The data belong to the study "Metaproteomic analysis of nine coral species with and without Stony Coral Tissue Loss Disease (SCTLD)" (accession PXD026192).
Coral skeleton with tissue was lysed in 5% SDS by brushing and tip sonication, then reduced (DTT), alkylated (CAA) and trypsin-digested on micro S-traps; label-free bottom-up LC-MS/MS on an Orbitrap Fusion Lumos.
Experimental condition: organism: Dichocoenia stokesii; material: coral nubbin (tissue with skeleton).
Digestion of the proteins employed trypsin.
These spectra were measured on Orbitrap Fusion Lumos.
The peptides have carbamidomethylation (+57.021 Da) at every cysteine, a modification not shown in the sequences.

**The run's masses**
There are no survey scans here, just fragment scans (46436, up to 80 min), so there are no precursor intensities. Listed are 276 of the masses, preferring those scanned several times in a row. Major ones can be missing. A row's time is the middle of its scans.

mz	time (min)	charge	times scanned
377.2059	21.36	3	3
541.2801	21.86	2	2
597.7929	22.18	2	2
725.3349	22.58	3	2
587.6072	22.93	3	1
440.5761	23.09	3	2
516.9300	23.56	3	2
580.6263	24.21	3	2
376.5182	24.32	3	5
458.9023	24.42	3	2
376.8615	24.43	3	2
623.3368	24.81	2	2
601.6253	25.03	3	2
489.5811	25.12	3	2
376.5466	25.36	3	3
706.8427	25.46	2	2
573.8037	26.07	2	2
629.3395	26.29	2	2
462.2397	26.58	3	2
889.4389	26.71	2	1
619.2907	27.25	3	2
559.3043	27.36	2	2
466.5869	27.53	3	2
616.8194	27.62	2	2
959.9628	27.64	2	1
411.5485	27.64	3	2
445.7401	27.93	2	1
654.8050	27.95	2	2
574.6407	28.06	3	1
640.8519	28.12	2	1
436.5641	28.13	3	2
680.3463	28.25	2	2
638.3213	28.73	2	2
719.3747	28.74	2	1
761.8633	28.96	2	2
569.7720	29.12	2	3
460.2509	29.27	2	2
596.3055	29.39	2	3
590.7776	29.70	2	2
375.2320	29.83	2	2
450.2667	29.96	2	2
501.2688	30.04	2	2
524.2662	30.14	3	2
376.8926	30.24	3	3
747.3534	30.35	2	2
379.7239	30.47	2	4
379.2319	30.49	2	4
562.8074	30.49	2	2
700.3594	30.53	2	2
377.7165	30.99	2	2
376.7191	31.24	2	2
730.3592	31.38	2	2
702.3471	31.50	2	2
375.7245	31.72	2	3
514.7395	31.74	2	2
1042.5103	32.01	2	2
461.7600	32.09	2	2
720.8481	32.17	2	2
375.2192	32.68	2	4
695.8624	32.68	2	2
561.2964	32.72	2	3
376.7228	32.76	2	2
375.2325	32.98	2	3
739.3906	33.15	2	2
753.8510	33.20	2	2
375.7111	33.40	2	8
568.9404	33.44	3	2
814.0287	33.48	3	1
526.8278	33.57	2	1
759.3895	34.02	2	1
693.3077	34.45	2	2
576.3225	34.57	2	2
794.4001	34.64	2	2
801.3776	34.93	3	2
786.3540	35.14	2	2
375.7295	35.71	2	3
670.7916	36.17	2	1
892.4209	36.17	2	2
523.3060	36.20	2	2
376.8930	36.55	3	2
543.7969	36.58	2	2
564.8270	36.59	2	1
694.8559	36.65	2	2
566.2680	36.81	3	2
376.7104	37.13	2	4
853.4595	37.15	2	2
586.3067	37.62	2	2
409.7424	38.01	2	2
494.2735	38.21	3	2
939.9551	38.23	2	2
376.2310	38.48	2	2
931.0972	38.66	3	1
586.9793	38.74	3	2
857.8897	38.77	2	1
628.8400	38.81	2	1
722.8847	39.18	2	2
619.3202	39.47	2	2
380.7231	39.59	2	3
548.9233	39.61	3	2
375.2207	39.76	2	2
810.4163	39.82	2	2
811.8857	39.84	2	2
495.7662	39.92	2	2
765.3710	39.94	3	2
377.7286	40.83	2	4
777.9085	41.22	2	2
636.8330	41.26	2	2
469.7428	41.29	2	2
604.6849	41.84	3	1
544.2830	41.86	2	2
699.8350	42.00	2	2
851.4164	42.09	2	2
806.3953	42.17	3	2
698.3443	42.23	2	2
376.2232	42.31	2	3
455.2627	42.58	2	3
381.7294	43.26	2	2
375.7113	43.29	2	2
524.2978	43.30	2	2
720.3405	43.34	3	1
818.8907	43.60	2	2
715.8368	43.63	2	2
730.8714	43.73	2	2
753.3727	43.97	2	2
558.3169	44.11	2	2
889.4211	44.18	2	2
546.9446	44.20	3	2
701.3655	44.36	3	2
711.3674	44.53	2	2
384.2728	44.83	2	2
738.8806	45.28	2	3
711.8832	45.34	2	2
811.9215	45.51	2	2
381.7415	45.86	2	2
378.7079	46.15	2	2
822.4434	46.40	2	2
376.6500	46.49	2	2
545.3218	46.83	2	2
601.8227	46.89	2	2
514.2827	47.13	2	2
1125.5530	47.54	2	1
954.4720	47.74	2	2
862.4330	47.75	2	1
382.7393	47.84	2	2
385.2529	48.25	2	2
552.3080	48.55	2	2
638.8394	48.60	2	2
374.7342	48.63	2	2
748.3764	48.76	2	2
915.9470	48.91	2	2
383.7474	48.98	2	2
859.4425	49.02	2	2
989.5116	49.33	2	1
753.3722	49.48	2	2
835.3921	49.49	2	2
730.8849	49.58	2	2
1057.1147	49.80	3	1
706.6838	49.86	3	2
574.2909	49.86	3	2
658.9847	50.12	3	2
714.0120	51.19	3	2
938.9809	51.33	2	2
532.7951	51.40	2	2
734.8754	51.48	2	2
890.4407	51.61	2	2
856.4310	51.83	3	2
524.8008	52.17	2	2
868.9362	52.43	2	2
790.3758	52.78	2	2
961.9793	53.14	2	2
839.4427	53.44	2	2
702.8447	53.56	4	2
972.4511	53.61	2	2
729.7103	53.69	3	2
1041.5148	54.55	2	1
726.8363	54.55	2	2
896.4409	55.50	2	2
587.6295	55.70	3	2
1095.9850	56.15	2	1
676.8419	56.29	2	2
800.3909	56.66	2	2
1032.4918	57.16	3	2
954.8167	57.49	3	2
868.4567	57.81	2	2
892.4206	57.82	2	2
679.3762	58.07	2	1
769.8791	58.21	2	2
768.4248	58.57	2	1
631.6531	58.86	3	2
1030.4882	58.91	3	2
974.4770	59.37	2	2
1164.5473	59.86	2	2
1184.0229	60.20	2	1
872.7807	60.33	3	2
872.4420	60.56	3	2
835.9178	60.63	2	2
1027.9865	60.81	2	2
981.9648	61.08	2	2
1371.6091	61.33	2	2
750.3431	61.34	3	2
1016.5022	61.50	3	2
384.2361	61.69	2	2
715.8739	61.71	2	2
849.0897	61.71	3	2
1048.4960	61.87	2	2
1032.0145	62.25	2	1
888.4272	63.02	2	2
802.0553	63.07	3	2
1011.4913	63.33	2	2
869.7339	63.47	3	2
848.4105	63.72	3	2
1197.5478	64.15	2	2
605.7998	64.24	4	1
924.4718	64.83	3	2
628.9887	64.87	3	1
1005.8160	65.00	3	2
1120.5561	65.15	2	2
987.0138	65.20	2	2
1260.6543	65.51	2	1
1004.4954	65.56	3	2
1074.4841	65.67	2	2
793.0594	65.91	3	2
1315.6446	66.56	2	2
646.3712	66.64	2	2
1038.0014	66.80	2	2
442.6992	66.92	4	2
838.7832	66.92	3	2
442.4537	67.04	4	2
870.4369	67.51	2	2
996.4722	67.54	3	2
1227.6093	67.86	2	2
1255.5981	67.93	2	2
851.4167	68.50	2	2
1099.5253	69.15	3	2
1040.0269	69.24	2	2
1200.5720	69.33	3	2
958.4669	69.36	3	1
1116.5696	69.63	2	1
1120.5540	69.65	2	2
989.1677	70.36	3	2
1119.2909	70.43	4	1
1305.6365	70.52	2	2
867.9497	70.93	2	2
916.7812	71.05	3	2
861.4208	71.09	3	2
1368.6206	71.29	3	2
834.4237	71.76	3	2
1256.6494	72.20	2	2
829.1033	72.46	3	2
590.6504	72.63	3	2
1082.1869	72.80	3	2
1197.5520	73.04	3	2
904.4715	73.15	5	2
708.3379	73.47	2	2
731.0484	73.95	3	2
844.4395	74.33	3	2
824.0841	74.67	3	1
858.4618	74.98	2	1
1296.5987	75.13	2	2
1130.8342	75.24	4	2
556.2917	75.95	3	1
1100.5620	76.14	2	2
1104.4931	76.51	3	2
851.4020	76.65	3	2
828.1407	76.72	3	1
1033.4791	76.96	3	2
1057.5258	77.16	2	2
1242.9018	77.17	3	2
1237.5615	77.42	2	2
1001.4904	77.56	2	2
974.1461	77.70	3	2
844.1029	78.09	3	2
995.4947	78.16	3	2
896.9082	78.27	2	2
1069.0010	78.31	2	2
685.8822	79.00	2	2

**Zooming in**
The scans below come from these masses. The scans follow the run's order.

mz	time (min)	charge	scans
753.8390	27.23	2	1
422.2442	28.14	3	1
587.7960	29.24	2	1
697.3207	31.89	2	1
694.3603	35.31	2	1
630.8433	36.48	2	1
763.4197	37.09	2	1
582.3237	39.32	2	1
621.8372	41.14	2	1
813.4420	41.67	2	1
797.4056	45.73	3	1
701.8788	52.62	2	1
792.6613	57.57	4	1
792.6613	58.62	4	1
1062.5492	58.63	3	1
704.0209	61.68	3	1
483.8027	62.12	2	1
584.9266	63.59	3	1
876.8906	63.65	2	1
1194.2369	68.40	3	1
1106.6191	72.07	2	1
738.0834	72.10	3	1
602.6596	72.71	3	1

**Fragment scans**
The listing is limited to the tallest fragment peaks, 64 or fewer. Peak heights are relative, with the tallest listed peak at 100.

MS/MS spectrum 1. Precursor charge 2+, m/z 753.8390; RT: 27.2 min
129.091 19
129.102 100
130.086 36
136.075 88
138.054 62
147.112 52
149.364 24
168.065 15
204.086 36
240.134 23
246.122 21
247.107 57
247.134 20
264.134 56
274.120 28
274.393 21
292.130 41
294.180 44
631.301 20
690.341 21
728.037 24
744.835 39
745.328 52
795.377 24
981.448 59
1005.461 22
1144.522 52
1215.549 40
Suggested sequence: QYAYGEKEDEFK [99%]
Identified fragments: 129.102 y1-H2O | 130.086 y1-NH3 | 136.075 Imm-Y | 147.112 y1 | 264.134 a2 | 274.120 b2-H2O | 292.130 b2 | 294.180 y2 | 744.835 parent-H2O^2 | 745.328 parent-NH3^2 | 795.377 y6 | 981.448 y8 | 1215.549 y10

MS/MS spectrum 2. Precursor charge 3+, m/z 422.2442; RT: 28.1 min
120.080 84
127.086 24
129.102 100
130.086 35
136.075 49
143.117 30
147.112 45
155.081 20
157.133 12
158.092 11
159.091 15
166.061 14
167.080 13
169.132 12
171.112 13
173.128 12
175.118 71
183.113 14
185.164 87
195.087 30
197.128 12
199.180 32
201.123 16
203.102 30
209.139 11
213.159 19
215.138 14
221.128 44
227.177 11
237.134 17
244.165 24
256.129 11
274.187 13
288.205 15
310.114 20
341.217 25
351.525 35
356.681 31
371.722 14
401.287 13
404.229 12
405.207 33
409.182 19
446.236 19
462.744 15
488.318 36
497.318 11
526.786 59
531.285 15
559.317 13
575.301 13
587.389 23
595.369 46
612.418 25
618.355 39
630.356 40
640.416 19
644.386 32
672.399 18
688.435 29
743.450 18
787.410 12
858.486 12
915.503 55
Suggested sequence: LVHGDVFRPPK [99%]
Identified fragments: 120.080 Imm-F | 129.102 y1-H2O | 130.086 y1-NH3 | 147.112 y1 | 171.112 y3^2 | 185.164 a2 | 213.159 b2 | 244.165 y2 | 310.114 internal HGD | 341.217 y3 | 351.525 y9^3 | 409.182 internal VHGD | 497.318 y4 | 526.786 y9^2 | 644.386 y5 | 743.450 y6 | 858.486 y7 | 915.503 y8

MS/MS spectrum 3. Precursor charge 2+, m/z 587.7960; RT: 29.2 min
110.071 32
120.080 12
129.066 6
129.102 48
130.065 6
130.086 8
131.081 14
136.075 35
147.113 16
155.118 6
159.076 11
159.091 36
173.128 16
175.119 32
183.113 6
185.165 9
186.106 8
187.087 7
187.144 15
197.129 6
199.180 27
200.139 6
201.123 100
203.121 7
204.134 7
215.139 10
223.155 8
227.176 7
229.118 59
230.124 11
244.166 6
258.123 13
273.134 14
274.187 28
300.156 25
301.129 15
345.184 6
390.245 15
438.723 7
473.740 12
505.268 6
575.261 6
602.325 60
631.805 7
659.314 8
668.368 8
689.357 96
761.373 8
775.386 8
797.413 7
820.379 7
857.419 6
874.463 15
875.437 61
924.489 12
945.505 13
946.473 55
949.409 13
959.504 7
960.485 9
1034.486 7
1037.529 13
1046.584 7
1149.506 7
Suggested sequence: DIAWSPDSKR [99%]
Identified fragments: 159.091 Imm-W | 175.119 y1 | 201.123 a2 | 229.118 b2 | 230.124 b2 13C | 258.123 internal AW | 300.156 b3 | 345.184 y6^2 | 390.245 y3 | 473.740 y8^2 | 505.268 y4 | 602.325 y5 | 689.357 y6 | 857.419 y7-H2O | 875.437 y7 | 946.473 y8

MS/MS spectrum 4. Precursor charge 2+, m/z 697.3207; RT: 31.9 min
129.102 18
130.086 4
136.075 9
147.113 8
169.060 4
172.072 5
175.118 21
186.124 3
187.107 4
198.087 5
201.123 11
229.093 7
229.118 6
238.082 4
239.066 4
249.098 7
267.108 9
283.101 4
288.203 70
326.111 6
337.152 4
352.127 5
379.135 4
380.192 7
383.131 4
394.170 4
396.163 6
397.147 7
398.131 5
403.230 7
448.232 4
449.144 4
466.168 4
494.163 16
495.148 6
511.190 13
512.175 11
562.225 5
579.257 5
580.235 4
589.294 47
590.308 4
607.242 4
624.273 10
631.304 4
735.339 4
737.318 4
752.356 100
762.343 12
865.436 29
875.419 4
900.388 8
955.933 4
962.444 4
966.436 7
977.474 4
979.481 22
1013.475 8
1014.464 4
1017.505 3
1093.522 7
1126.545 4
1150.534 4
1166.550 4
Suggested sequence: EGGGNNIYGEDIR [99%]
Identified fragments: 136.075 Imm-Y | 169.060 b2-H2O | 172.072 internal GN | 175.118 y1 | 201.123 internal DI-CO | 229.093 internal NN | 229.118 internal DI | 283.101 b4-H2O | 288.203 y2 | 397.147 b5-H2O | 398.131 b5-NH3 | 403.230 y3 | 511.190 b6-H2O | 512.175 b6-NH3 | 589.294 y5 | 624.273 b7-H2O | 735.339 y6-NH3 | 752.356 y6 | 865.436 y7 | 962.444 y8-NH3 | 979.481 y8 | 1093.522 y9 | 1150.534 y10

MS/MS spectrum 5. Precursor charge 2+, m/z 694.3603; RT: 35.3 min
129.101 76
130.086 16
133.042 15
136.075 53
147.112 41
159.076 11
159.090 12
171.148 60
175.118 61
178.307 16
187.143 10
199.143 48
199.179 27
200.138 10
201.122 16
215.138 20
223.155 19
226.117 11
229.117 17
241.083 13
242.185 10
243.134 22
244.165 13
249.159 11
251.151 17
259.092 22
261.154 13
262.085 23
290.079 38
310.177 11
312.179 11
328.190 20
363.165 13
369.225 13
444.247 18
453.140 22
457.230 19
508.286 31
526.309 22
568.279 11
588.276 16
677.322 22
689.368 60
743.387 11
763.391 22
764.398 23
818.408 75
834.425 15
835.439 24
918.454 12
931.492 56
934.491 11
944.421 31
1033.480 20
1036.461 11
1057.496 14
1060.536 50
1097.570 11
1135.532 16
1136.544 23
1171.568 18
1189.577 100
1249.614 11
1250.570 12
Suggested sequence: VVEEIEYTIHR [90%]
Identified fragments: 136.075 Imm-Y | 171.148 a2 | 175.118 y1 | 187.143 internal TI-CO | 199.143 b2 | 201.122 internal VE-CO | 215.138 internal TI | 223.155 internal IH-CO | 229.117 internal VE | 241.083 internal EE-H2O | 243.134 internal EI | 251.151 internal IH | 259.092 internal EE | 310.177 b3-H2O | 312.179 y2 | 328.190 b3 | 457.230 b4 | 526.309 y4 | 689.368 y5 | 818.408 y6 | 931.492 y7 | 1060.536 y8 | 1171.568 y9-H2O | 1189.577 y9

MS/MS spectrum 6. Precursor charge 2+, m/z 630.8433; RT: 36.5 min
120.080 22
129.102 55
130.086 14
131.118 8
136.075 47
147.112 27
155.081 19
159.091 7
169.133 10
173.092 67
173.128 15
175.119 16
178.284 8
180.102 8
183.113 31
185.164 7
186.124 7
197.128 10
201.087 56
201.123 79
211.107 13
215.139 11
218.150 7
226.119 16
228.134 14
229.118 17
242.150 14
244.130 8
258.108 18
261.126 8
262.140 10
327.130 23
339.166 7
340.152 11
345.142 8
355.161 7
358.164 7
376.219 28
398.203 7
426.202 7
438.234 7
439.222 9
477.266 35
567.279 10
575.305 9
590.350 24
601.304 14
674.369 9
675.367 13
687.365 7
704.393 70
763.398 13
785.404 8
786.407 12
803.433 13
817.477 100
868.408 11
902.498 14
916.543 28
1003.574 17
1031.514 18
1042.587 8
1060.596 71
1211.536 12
Suggested sequence: AEGSVLNLTGTAK [99%]
Identified fragments: 129.102 y1-H2O | 130.086 y1-NH3 | 147.112 y1 | 173.092 a2 | 197.128 internal LT-H2O | 201.087 b2 | 201.123 y2-NH3 | 215.139 internal LT | 218.150 y2 | 226.119 internal GSV-H2O | 228.134 internal LN | 244.130 internal GSV | 258.108 b3 | 327.130 b4-H2O | 345.142 b4 | 376.219 y4 | 426.202 b5-H2O | 477.266 y5 | 590.350 y6 | 687.365 y7-NH3 | 704.393 y7 | 817.477 y8 | 916.543 y9 | 1003.574 y10 | 1042.587 y11-H2O | 1060.596 y11

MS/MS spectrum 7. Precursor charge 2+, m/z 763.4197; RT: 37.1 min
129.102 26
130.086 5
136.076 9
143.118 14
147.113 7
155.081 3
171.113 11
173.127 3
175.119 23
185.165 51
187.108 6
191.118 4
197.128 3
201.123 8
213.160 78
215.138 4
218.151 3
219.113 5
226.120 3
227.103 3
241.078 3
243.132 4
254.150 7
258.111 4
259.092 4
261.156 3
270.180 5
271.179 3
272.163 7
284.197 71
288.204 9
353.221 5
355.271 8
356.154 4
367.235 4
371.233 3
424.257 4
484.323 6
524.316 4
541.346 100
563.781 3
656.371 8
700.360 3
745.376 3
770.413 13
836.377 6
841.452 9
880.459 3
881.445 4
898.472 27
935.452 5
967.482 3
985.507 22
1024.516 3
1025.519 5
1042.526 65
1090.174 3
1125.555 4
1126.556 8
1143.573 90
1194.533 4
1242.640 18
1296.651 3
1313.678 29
Suggested sequence: IVAVTGSGANDGPVLR [99%]
Identified fragments: 143.118 internal VA-CO | 155.081 internal GP | 171.113 internal VA | 173.127 internal VT-CO | 175.119 y1 | 185.165 a2 | 197.128 internal PV | 201.123 internal VT | 213.160 b2 | 254.150 internal GPV | 270.180 internal VAV | 271.179 y2-NH3 | 284.197 b3 | 288.204 y2 | 367.235 internal GPVL | 484.323 y4 | 524.316 y5-NH3 | 541.346 y5 | 563.781 y12-NH3^2 | 656.371 y6 | 770.413 y7 | 841.452 y8 | 880.459 y9-H2O | 881.445 y9-NH3 | 898.472 y9 | 967.482 b11-H2O | 985.507 b11 | 1024.516 b12-H2O | 1042.526 b12 | 1125.555 y12-H2O | 1126.556 y12-NH3 | 1143.573 y12 | 1242.640 y13 | 1296.651 y14-NH3 | 1313.678 y14

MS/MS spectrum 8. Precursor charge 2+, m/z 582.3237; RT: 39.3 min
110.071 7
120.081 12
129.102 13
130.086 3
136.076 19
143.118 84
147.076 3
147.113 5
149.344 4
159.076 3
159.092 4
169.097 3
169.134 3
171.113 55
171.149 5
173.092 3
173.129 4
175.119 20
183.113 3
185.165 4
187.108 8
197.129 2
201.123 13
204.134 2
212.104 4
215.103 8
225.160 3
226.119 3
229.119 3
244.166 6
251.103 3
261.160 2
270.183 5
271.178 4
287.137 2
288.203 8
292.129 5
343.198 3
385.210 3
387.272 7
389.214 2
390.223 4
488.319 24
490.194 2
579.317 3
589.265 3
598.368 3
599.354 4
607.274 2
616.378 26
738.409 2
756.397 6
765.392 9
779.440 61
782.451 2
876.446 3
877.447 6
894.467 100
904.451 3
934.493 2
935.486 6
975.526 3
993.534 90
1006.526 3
Suggested sequence: AVVDYQTVIR [99%]
Identified fragments: 136.076 Imm-Y | 143.118 a2 | 171.113 b2 | 173.129 internal TV-CO | 175.119 y1 | 183.113 internal TV-H2O | 187.108 internal VD-CO | 201.123 internal TV | 215.103 internal VD | 270.183 b3 | 271.178 y2-NH3 | 288.203 y2 | 292.129 internal YQ | 385.210 b4 | 387.272 y3 | 390.223 y6^2 | 488.319 y4 | 598.368 y5-H2O | 599.354 y5-NH3 | 616.378 y5 | 779.440 y6 | 876.446 b8 | 877.447 y7-NH3 | 894.467 y7 | 975.526 y8-H2O | 993.534 y8

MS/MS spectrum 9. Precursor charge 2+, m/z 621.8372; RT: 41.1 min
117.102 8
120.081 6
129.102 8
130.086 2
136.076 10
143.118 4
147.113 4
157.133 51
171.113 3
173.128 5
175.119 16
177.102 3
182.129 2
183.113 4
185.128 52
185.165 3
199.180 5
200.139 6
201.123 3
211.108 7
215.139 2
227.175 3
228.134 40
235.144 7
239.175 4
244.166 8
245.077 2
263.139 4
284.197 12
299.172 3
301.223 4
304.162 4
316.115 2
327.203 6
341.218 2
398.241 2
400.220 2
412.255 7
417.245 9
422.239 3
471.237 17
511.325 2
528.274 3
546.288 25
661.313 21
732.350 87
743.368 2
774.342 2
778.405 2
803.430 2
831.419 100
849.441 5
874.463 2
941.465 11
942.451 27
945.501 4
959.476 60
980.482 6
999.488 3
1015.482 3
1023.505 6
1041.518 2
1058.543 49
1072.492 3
Suggested sequence: AIVQVADELER [99%]
Identified fragments: 143.118 internal VA-CO | 157.133 a2 | 171.113 internal VA | 175.119 y1 | 185.128 b2 | 200.139 internal VQ-CO | 228.134 internal VQ | 245.077 internal DE | 284.197 b3 | 299.172 internal QVA | 304.162 y2 | 316.115 internal ADE | 327.203 internal VQV | 341.218 internal IVQ | 398.241 internal VQVA | 400.220 y3-NH3 | 412.255 b4 | 417.245 y3 | 471.237 y8-H2O^2 | 511.325 b5 | 528.274 y4-H2O | 546.288 y4 | 661.313 y5 | 732.350 y6 | 831.419 y7 | 941.465 y8-H2O | 942.451 y8-NH3 | 959.476 y8 | 1041.518 y9-NH3 | 1058.543 y9

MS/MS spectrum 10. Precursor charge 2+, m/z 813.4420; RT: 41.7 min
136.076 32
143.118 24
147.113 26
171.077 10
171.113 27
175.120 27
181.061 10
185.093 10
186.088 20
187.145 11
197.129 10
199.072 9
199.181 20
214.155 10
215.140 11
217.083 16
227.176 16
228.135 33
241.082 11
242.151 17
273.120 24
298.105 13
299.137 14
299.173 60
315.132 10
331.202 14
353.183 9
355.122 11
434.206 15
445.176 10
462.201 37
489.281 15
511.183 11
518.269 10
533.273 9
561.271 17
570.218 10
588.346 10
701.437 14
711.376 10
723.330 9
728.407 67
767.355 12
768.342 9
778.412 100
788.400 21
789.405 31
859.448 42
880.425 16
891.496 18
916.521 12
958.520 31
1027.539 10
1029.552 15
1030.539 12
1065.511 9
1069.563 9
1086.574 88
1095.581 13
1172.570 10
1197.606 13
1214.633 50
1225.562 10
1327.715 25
Suggested sequence: AVQLQGAVMPIQQSR [99%]
Identified fragments: 143.118 a2 | 171.113 b2 | 175.120 y1 | 228.135 internal GAV | 299.173 b3 | 518.269 y4 | 711.376 y6-NH3 | 728.407 y6 | 859.448 y7 | 958.520 y8 | 1029.552 y9 | 1086.574 y10 | 1197.606 y11-NH3 | 1214.633 y11 | 1327.715 y12

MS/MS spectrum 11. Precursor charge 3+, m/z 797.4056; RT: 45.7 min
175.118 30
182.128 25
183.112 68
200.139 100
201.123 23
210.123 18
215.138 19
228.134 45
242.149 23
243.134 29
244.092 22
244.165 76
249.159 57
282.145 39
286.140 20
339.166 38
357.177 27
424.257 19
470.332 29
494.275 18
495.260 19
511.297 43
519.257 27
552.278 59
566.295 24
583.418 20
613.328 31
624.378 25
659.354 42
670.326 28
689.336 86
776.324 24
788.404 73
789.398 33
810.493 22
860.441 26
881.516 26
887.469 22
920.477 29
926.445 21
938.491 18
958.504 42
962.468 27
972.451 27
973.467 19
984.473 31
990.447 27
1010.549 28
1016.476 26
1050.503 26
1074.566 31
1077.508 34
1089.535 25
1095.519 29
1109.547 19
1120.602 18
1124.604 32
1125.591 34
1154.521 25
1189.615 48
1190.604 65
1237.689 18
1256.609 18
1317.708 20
Suggested sequence: KAEDM[+15.9949]ANLTYLNEASVLHNLK [99%]
Identified fragments: 182.128 b2-H2O | 183.112 b2-NH3 | 200.139 b2 | 339.166 internal LNE-H2O | 357.177 internal LNE | 494.275 y4-NH3 | 511.297 y4 | 624.378 y5 | 776.324 b7 | 810.493 y7 | 881.516 y8 | 972.451 b9-H2O | 990.447 b9 | 1010.549 y9 | 1124.604 y10 | 1237.689 y11

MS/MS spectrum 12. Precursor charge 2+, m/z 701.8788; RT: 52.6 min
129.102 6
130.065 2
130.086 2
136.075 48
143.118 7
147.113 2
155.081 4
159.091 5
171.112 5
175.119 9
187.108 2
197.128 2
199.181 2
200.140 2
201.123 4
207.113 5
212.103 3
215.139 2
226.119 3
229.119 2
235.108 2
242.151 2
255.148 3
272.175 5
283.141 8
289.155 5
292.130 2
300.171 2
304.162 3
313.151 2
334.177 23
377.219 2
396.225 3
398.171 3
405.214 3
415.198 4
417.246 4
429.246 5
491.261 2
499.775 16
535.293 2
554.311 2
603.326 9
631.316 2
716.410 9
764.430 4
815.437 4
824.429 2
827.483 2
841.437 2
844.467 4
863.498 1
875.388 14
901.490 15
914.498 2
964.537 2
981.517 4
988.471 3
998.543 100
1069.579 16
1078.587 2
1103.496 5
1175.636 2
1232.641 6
Suggested sequence: GLYAPGQLWLQ[+0.9840]R [99%]
Identified fragments: 136.075 Imm-Y | 143.118 a2 | 155.081 internal PG | 159.091 Imm-W | 171.112 b2 | 175.119 y1 | 207.113 internal YA-CO | 226.119 internal APG | 235.108 internal YA | 242.151 internal QL | 272.175 internal LW-CO | 283.141 internal PGQ | 300.171 internal LW | 304.162 y2 | 334.177 b3 | 377.219 a4 | 396.225 internal PGQL | 405.214 b4 | 417.246 y3 | 491.261 y8-NH3^2 | 499.775 y8^2 | 535.293 y9^2 | 603.326 y4 | 716.410 y5 | 844.467 y6 | 901.490 y7 | 981.517 y8-NH3 | 998.543 y8 | 1069.579 y9 | 1232.641 y10

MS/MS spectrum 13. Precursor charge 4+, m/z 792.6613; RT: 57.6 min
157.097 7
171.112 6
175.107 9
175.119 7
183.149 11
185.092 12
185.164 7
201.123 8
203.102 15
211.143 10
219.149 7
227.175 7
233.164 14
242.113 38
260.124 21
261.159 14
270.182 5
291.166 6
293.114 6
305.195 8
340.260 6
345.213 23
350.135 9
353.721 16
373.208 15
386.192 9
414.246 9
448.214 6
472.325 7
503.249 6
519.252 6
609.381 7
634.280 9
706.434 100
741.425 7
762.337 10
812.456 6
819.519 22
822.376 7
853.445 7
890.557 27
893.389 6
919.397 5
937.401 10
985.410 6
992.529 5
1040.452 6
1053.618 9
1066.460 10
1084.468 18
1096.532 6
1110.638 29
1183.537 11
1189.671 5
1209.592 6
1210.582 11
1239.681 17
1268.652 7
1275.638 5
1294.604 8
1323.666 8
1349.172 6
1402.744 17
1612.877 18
Suggested sequence: TTGIVFD[-18.0106]SGDGVSHTVPIYEGYALPHAILR [15%]; alternatively TTGIVFDSGD[-18.0106]GVSHTVPIYEGYALPHAILR [15%]; alternatively something else [70%]
The peaks do not settle the modification site.
Identified fragments, assuming the first: 157.097 internal GV | 171.112 internal GI | 175.107 a2 | 175.119 y1 | 183.149 internal PI-CO | 185.092 b2-H2O | 201.123 internal TV | 203.102 b2 | 211.143 internal PI | 227.175 internal IL | 242.113 b3-H2O | 260.124 b3 | 270.182 internal GIV | 293.114 internal YE | 305.195 y5^2 | 345.213 a4 | 350.135 internal YEG | 353.721 y6^2 | 373.208 b4 | 472.325 y4 | 503.249 internal PIYE | 609.381 y5 | 706.434 y6 | 819.519 y7 | 890.557 y8 | 1053.618 y9 | 1110.638 y10 | 1239.681 y11 | 1402.744 y12 | 1612.877 y14

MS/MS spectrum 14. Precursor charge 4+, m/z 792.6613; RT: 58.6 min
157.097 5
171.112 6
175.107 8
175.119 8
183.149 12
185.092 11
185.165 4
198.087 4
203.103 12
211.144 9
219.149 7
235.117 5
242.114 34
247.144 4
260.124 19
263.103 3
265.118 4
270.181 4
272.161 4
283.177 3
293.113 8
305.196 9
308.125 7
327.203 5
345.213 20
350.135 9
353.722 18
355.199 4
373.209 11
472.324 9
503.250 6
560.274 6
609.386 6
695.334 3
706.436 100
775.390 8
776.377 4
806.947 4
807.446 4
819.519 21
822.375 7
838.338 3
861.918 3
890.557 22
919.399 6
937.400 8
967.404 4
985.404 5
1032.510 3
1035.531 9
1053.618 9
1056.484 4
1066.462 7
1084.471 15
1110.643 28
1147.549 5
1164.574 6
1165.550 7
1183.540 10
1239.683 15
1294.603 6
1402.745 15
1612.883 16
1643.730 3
Suggested sequence: TTGIVFDSGD[-18.0106]GVSHTVPIYEGYALPHAILR [15%]; alternatively TTGIVFD[-18.0106]SGDGVSHTVPIYEGYALPHAILR [15%]; alternatively something else [70%]
The peaks do not settle the modification site.
Identified fragments, assuming the first: 157.097 internal GV | 171.112 internal GI | 175.107 a2 | 175.119 y1 | 183.149 internal PI-CO | 185.092 b2-H2O | 203.103 b2 | 211.144 internal PI | 219.149 internal VF-CO | 235.117 internal PH | 242.114 b3-H2O | 247.144 internal VF | 260.124 b3 | 263.103 internal FD | 265.118 internal YE-CO | 270.181 internal GIV | 272.161 internal TGI | 293.113 internal YE | 305.196 y5^2 | 345.213 a4 | 350.135 internal FDS | 353.722 y6^2 | 355.199 b4-H2O | 373.209 b4 | 472.324 y4 | 503.250 internal PIYE | 560.274 internal PIYEG | 609.386 y5 | 706.436 y6 | 806.947 y14^2 | 807.446 y14^2 13C | 819.519 y7 | 890.557 y8 | 1053.618 y9 | 1110.643 y10 | 1239.683 y11 | 1402.745 y12 | 1612.883 y14

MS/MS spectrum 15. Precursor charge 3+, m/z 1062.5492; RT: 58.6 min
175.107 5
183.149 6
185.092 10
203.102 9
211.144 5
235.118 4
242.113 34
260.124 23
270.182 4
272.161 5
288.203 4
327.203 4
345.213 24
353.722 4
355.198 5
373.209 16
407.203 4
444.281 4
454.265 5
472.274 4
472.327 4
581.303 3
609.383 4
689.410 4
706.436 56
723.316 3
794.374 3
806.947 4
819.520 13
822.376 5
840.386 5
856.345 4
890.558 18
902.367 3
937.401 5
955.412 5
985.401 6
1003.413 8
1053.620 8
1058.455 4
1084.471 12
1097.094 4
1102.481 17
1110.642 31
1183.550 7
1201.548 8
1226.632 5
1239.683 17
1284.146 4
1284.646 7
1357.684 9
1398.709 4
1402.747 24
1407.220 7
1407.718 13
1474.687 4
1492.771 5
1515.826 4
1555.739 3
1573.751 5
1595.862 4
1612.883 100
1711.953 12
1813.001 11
Suggested sequence: TTGIVFDSGDGVSHTVPIYEGYALPHAILR [99%]
Identified fragments: 175.107 a2 | 183.149 internal PI-CO | 185.092 b2-H2O | 203.102 b2 | 211.144 internal PI | 235.118 internal PH | 242.113 b3-H2O | 260.124 b3 | 270.182 internal GIV | 272.161 internal TGI | 288.203 y2 | 345.213 a4 | 353.722 y6^2 | 355.198 b4-H2O | 373.209 b4 | 444.281 a5 | 454.265 b5-H2O | 472.274 b5 | 472.327 y4 | 609.383 y5 | 689.410 y6-NH3 | 706.436 y6 | 806.947 y14^2 | 819.520 y7 | 890.558 y8 | 1053.620 y9 | 1097.094 y20^2 | 1110.642 y10 | 1226.632 y23^2 | 1239.683 y11 | 1284.146 y24^2 | 1284.646 y24^2 13C | 1398.709 y26-NH3^2 | 1402.747 y12 | 1407.220 y26^2 | 1407.718 y26^2 13C | 1474.687 b15 | 1515.826 y13 | 1555.739 b16-H2O | 1573.751 b16 | 1595.862 y14-NH3 | 1612.883 y14 | 1711.953 y15 | 1813.001 y16

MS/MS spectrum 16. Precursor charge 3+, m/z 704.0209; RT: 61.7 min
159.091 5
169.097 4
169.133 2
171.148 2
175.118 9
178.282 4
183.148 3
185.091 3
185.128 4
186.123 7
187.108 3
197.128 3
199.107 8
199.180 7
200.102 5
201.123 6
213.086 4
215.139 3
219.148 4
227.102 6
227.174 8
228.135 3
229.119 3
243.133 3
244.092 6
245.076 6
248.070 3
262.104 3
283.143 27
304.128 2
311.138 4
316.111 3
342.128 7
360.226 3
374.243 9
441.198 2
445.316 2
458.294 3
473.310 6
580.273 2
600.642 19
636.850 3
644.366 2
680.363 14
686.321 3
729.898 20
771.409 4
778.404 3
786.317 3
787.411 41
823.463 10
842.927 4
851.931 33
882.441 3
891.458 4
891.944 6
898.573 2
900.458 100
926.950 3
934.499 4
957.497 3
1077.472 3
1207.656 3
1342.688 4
Suggested sequence: FYPEDVSEELIQEVTRR [90%]
Identified fragments: 169.097 internal VS-H2O | 175.118 y1 | 187.108 internal VS | 199.107 internal PE-CO | 199.180 internal LI-CO | 201.123 internal VT | 215.139 internal EL-CO | 227.102 internal PE | 227.174 internal LI | 229.119 internal EV | 243.133 internal EL | 245.076 internal ED | 283.143 a2 | 311.138 b2 | 342.128 internal PED | 441.198 internal PEDV | 600.642 y15^3 | 636.850 y10^2 | 680.363 y11^2 | 729.898 y12^2 | 771.409 y6-NH3 | 778.404 y13-H2O^2 | 787.411 y13^2 | 842.927 y14-H2O^2 | 851.931 y14^2 | 891.458 y15-H2O^2 | 891.944 y15-NH3^2 | 900.458 y15^2 | 1342.688 y11-NH3

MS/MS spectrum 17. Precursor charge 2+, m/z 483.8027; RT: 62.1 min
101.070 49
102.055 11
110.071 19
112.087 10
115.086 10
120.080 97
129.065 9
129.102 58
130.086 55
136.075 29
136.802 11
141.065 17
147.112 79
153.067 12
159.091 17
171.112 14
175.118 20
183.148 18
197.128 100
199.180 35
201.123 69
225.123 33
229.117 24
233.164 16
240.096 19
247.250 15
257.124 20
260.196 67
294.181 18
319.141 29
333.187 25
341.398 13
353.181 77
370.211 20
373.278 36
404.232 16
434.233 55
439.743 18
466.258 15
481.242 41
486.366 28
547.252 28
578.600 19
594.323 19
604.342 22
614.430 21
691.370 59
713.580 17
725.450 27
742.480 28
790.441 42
Suggested sequence: [-17.0265]-QLQIQLIK [98%]
Identified fragments: 101.070 Imm-Q | 129.102 y1-H2O | 130.086 y1-NH3 | 147.112 y1 | 197.128 a2 | 225.123 b2 | 260.196 y2 | 353.181 b3 | 373.278 y3 | 594.323 b5 | 725.450 y6-NH3 | 742.480 y6

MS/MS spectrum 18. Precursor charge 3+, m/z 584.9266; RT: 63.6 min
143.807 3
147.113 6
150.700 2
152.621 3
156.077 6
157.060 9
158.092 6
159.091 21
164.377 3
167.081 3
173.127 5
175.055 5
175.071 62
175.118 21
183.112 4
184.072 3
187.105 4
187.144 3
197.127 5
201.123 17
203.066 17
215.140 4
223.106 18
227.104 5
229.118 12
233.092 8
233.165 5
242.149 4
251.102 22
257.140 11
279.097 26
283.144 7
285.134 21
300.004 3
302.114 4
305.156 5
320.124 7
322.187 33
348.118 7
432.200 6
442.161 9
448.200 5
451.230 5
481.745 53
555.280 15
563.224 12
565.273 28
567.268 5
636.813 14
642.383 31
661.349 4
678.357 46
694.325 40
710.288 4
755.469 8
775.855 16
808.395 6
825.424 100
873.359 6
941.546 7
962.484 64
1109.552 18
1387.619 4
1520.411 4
Suggested sequence: DSYDYFHFLNEFR [99%]
Identified fragments: 158.092 y1-NH3 | 175.071 a2 | 175.118 y1 | 203.066 b2 | 223.106 internal SY-CO | 233.092 internal SY-H2O | 251.102 internal SY | 257.140 internal FH-CO | 279.097 internal YD | 285.134 internal FH | 322.187 y2 | 348.118 b3-H2O | 432.200 internal FHF | 442.161 internal YDY | 448.200 internal YFH | 451.230 y3 | 481.745 y7^2 | 555.280 y8^2 | 563.224 internal DYFH | 565.273 y4 | 636.813 y9^2 | 678.357 y5 | 694.325 y10^2 | 775.855 y11^2 | 808.395 y6-NH3 | 825.424 y6 | 962.484 y7 | 1109.552 y8

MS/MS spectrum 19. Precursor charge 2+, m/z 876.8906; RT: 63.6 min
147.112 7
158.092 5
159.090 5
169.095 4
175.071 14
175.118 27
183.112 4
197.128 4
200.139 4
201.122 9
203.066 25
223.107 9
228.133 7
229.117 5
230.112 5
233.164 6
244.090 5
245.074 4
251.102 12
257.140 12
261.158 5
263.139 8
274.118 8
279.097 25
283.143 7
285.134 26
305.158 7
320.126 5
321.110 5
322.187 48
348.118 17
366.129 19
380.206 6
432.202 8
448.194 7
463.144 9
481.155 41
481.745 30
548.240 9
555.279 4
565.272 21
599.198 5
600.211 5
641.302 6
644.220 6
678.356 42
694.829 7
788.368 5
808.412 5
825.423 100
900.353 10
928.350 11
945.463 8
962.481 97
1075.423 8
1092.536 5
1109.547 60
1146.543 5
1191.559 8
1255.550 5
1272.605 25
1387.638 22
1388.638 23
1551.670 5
Same neutral mass as scan 18, in a different charge state and at about the same time. The peaks in common include scan 18's y2, y4, y5, y6, y7, y7^2, y8 and y8^2.
Suggested sequence: DSYDYFHFLNEFR [99%]
Identified fragments: 158.092 y1-NH3 | 175.071 a2 | 175.118 y1 | 200.139 internal LN-CO | 203.066 b2 | 223.107 internal SY-CO | 228.133 internal LN | 233.164 internal FL-CO | 244.090 internal NE | 251.102 internal SY | 257.140 internal FH-CO | 261.158 internal FL | 279.097 internal YD | 285.134 internal FH | 305.158 y2-NH3 | 322.187 y2 | 348.118 b3-H2O | 366.129 b3 | 432.202 internal FHF | 448.194 internal YFH | 463.144 b4-H2O | 481.155 b4 | 481.745 y7^2 | 548.240 y4-NH3 | 555.279 y8^2 | 565.272 y4 | 644.220 b5 | 678.356 y5 | 825.423 y6 | 900.353 a7 | 928.350 b7 | 945.463 y7-NH3 | 962.481 y7 | 1075.423 b8 | 1109.547 y8 | 1272.605 y9 | 1387.638 y10 | 1388.638 y10 13C

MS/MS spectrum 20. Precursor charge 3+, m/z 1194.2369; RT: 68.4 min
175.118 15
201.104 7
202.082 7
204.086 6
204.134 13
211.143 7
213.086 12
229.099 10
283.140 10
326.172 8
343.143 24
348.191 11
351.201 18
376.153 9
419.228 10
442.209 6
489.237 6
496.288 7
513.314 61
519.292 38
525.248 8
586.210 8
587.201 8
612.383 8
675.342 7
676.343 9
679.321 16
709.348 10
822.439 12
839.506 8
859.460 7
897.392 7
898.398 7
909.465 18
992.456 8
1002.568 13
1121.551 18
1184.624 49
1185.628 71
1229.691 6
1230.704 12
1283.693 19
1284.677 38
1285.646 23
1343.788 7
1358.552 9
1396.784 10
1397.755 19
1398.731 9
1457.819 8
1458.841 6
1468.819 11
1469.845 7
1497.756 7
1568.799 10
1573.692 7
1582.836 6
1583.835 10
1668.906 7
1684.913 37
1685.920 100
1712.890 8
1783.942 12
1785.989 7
Suggested sequence: none found

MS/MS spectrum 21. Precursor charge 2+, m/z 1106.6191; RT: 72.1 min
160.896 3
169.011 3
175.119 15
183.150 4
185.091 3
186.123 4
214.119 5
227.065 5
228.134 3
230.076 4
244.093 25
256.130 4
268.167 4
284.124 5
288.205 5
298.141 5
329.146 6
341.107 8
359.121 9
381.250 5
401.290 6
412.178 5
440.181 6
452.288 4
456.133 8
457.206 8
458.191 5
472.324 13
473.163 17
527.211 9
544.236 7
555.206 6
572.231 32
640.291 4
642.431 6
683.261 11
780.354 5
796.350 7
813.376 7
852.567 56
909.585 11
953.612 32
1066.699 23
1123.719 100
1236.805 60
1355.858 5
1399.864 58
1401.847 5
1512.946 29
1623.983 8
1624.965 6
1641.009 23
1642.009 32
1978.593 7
Suggested sequence: no peptide assigned

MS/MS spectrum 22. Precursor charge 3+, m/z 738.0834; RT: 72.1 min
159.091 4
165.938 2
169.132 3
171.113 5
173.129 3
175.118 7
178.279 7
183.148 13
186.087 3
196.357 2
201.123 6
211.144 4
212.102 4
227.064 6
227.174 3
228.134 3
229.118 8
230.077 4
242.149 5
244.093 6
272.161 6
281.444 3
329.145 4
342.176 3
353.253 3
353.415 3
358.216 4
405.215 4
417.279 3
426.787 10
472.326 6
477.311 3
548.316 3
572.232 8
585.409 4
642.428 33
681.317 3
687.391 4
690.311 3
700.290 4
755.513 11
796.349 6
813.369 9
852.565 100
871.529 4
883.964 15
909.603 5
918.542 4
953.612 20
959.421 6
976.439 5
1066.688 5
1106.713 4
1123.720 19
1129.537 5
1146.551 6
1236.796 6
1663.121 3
Suggested sequence: not identified

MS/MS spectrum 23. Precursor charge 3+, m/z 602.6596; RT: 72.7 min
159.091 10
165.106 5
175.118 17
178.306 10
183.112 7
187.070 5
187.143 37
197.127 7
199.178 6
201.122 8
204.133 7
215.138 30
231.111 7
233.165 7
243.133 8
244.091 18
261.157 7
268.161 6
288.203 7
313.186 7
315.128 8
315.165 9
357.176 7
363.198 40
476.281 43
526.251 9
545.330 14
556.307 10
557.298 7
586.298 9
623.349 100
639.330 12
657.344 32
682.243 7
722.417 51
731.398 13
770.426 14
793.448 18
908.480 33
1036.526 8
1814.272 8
Suggested sequence: TLLEEAIQDAVFLSTR [99%]
Identified fragments: 175.118 y1 | 183.112 internal LS-H2O | 187.070 internal DA | 187.143 a2 | 197.127 b2-H2O | 201.122 internal LS | 215.138 b2 | 233.165 internal FL-CO | 243.133 internal LE | 244.091 internal QD | 261.157 internal FL | 313.186 internal AIQ | 315.128 internal QDA | 357.176 internal IQD | 363.198 y3 | 476.281 y4 | 623.349 y5 | 639.330 b6-H2O | 657.344 b6 | 722.417 y6 | 770.426 b7 | 793.448 y7 | 908.480 y8

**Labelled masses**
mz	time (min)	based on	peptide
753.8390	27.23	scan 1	QYAYGEKEDEFK
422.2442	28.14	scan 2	LVHGDVFRPPK
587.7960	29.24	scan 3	DIAWSPDSKR
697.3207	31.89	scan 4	EGGGNNIYGEDIR
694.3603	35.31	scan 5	VVEEIEYTIHR
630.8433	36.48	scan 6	AEGSVLNLTGTAK
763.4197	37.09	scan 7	IVAVTGSGANDGPVLR
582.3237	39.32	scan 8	AVVDYQTVIR
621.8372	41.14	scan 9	AIVQVADELER
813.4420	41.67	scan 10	AVQLQGAVMPIQQSR
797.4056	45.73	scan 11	KAEDM[+15.9949]ANLTYLNEASVLHNLK
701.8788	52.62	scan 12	GLYAPGQLWLQ[+0.9840]R
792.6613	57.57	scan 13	TTGIVFD[-18.0106]SGDGVSHTVPIYEGYALPHAILR (only a guess)
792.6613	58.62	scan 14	TTGIVFDSGD[-18.0106]GVSHTVPIYEGYALPHAILR (only a guess)
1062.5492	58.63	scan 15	TTGIVFDSGDGVSHTVPIYEGYALPHAILR
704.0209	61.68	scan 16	FYPEDVSEELIQEVTRR
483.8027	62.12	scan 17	[-17.0265]-QLQIQLIK
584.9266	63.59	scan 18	DSYDYFHFLNEFR
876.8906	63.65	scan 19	DSYDYFHFLNEFR
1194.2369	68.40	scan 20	unassigned
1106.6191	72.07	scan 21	unassigned
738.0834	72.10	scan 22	unassigned
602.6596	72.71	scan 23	TLLEEAIQDAVFLSTR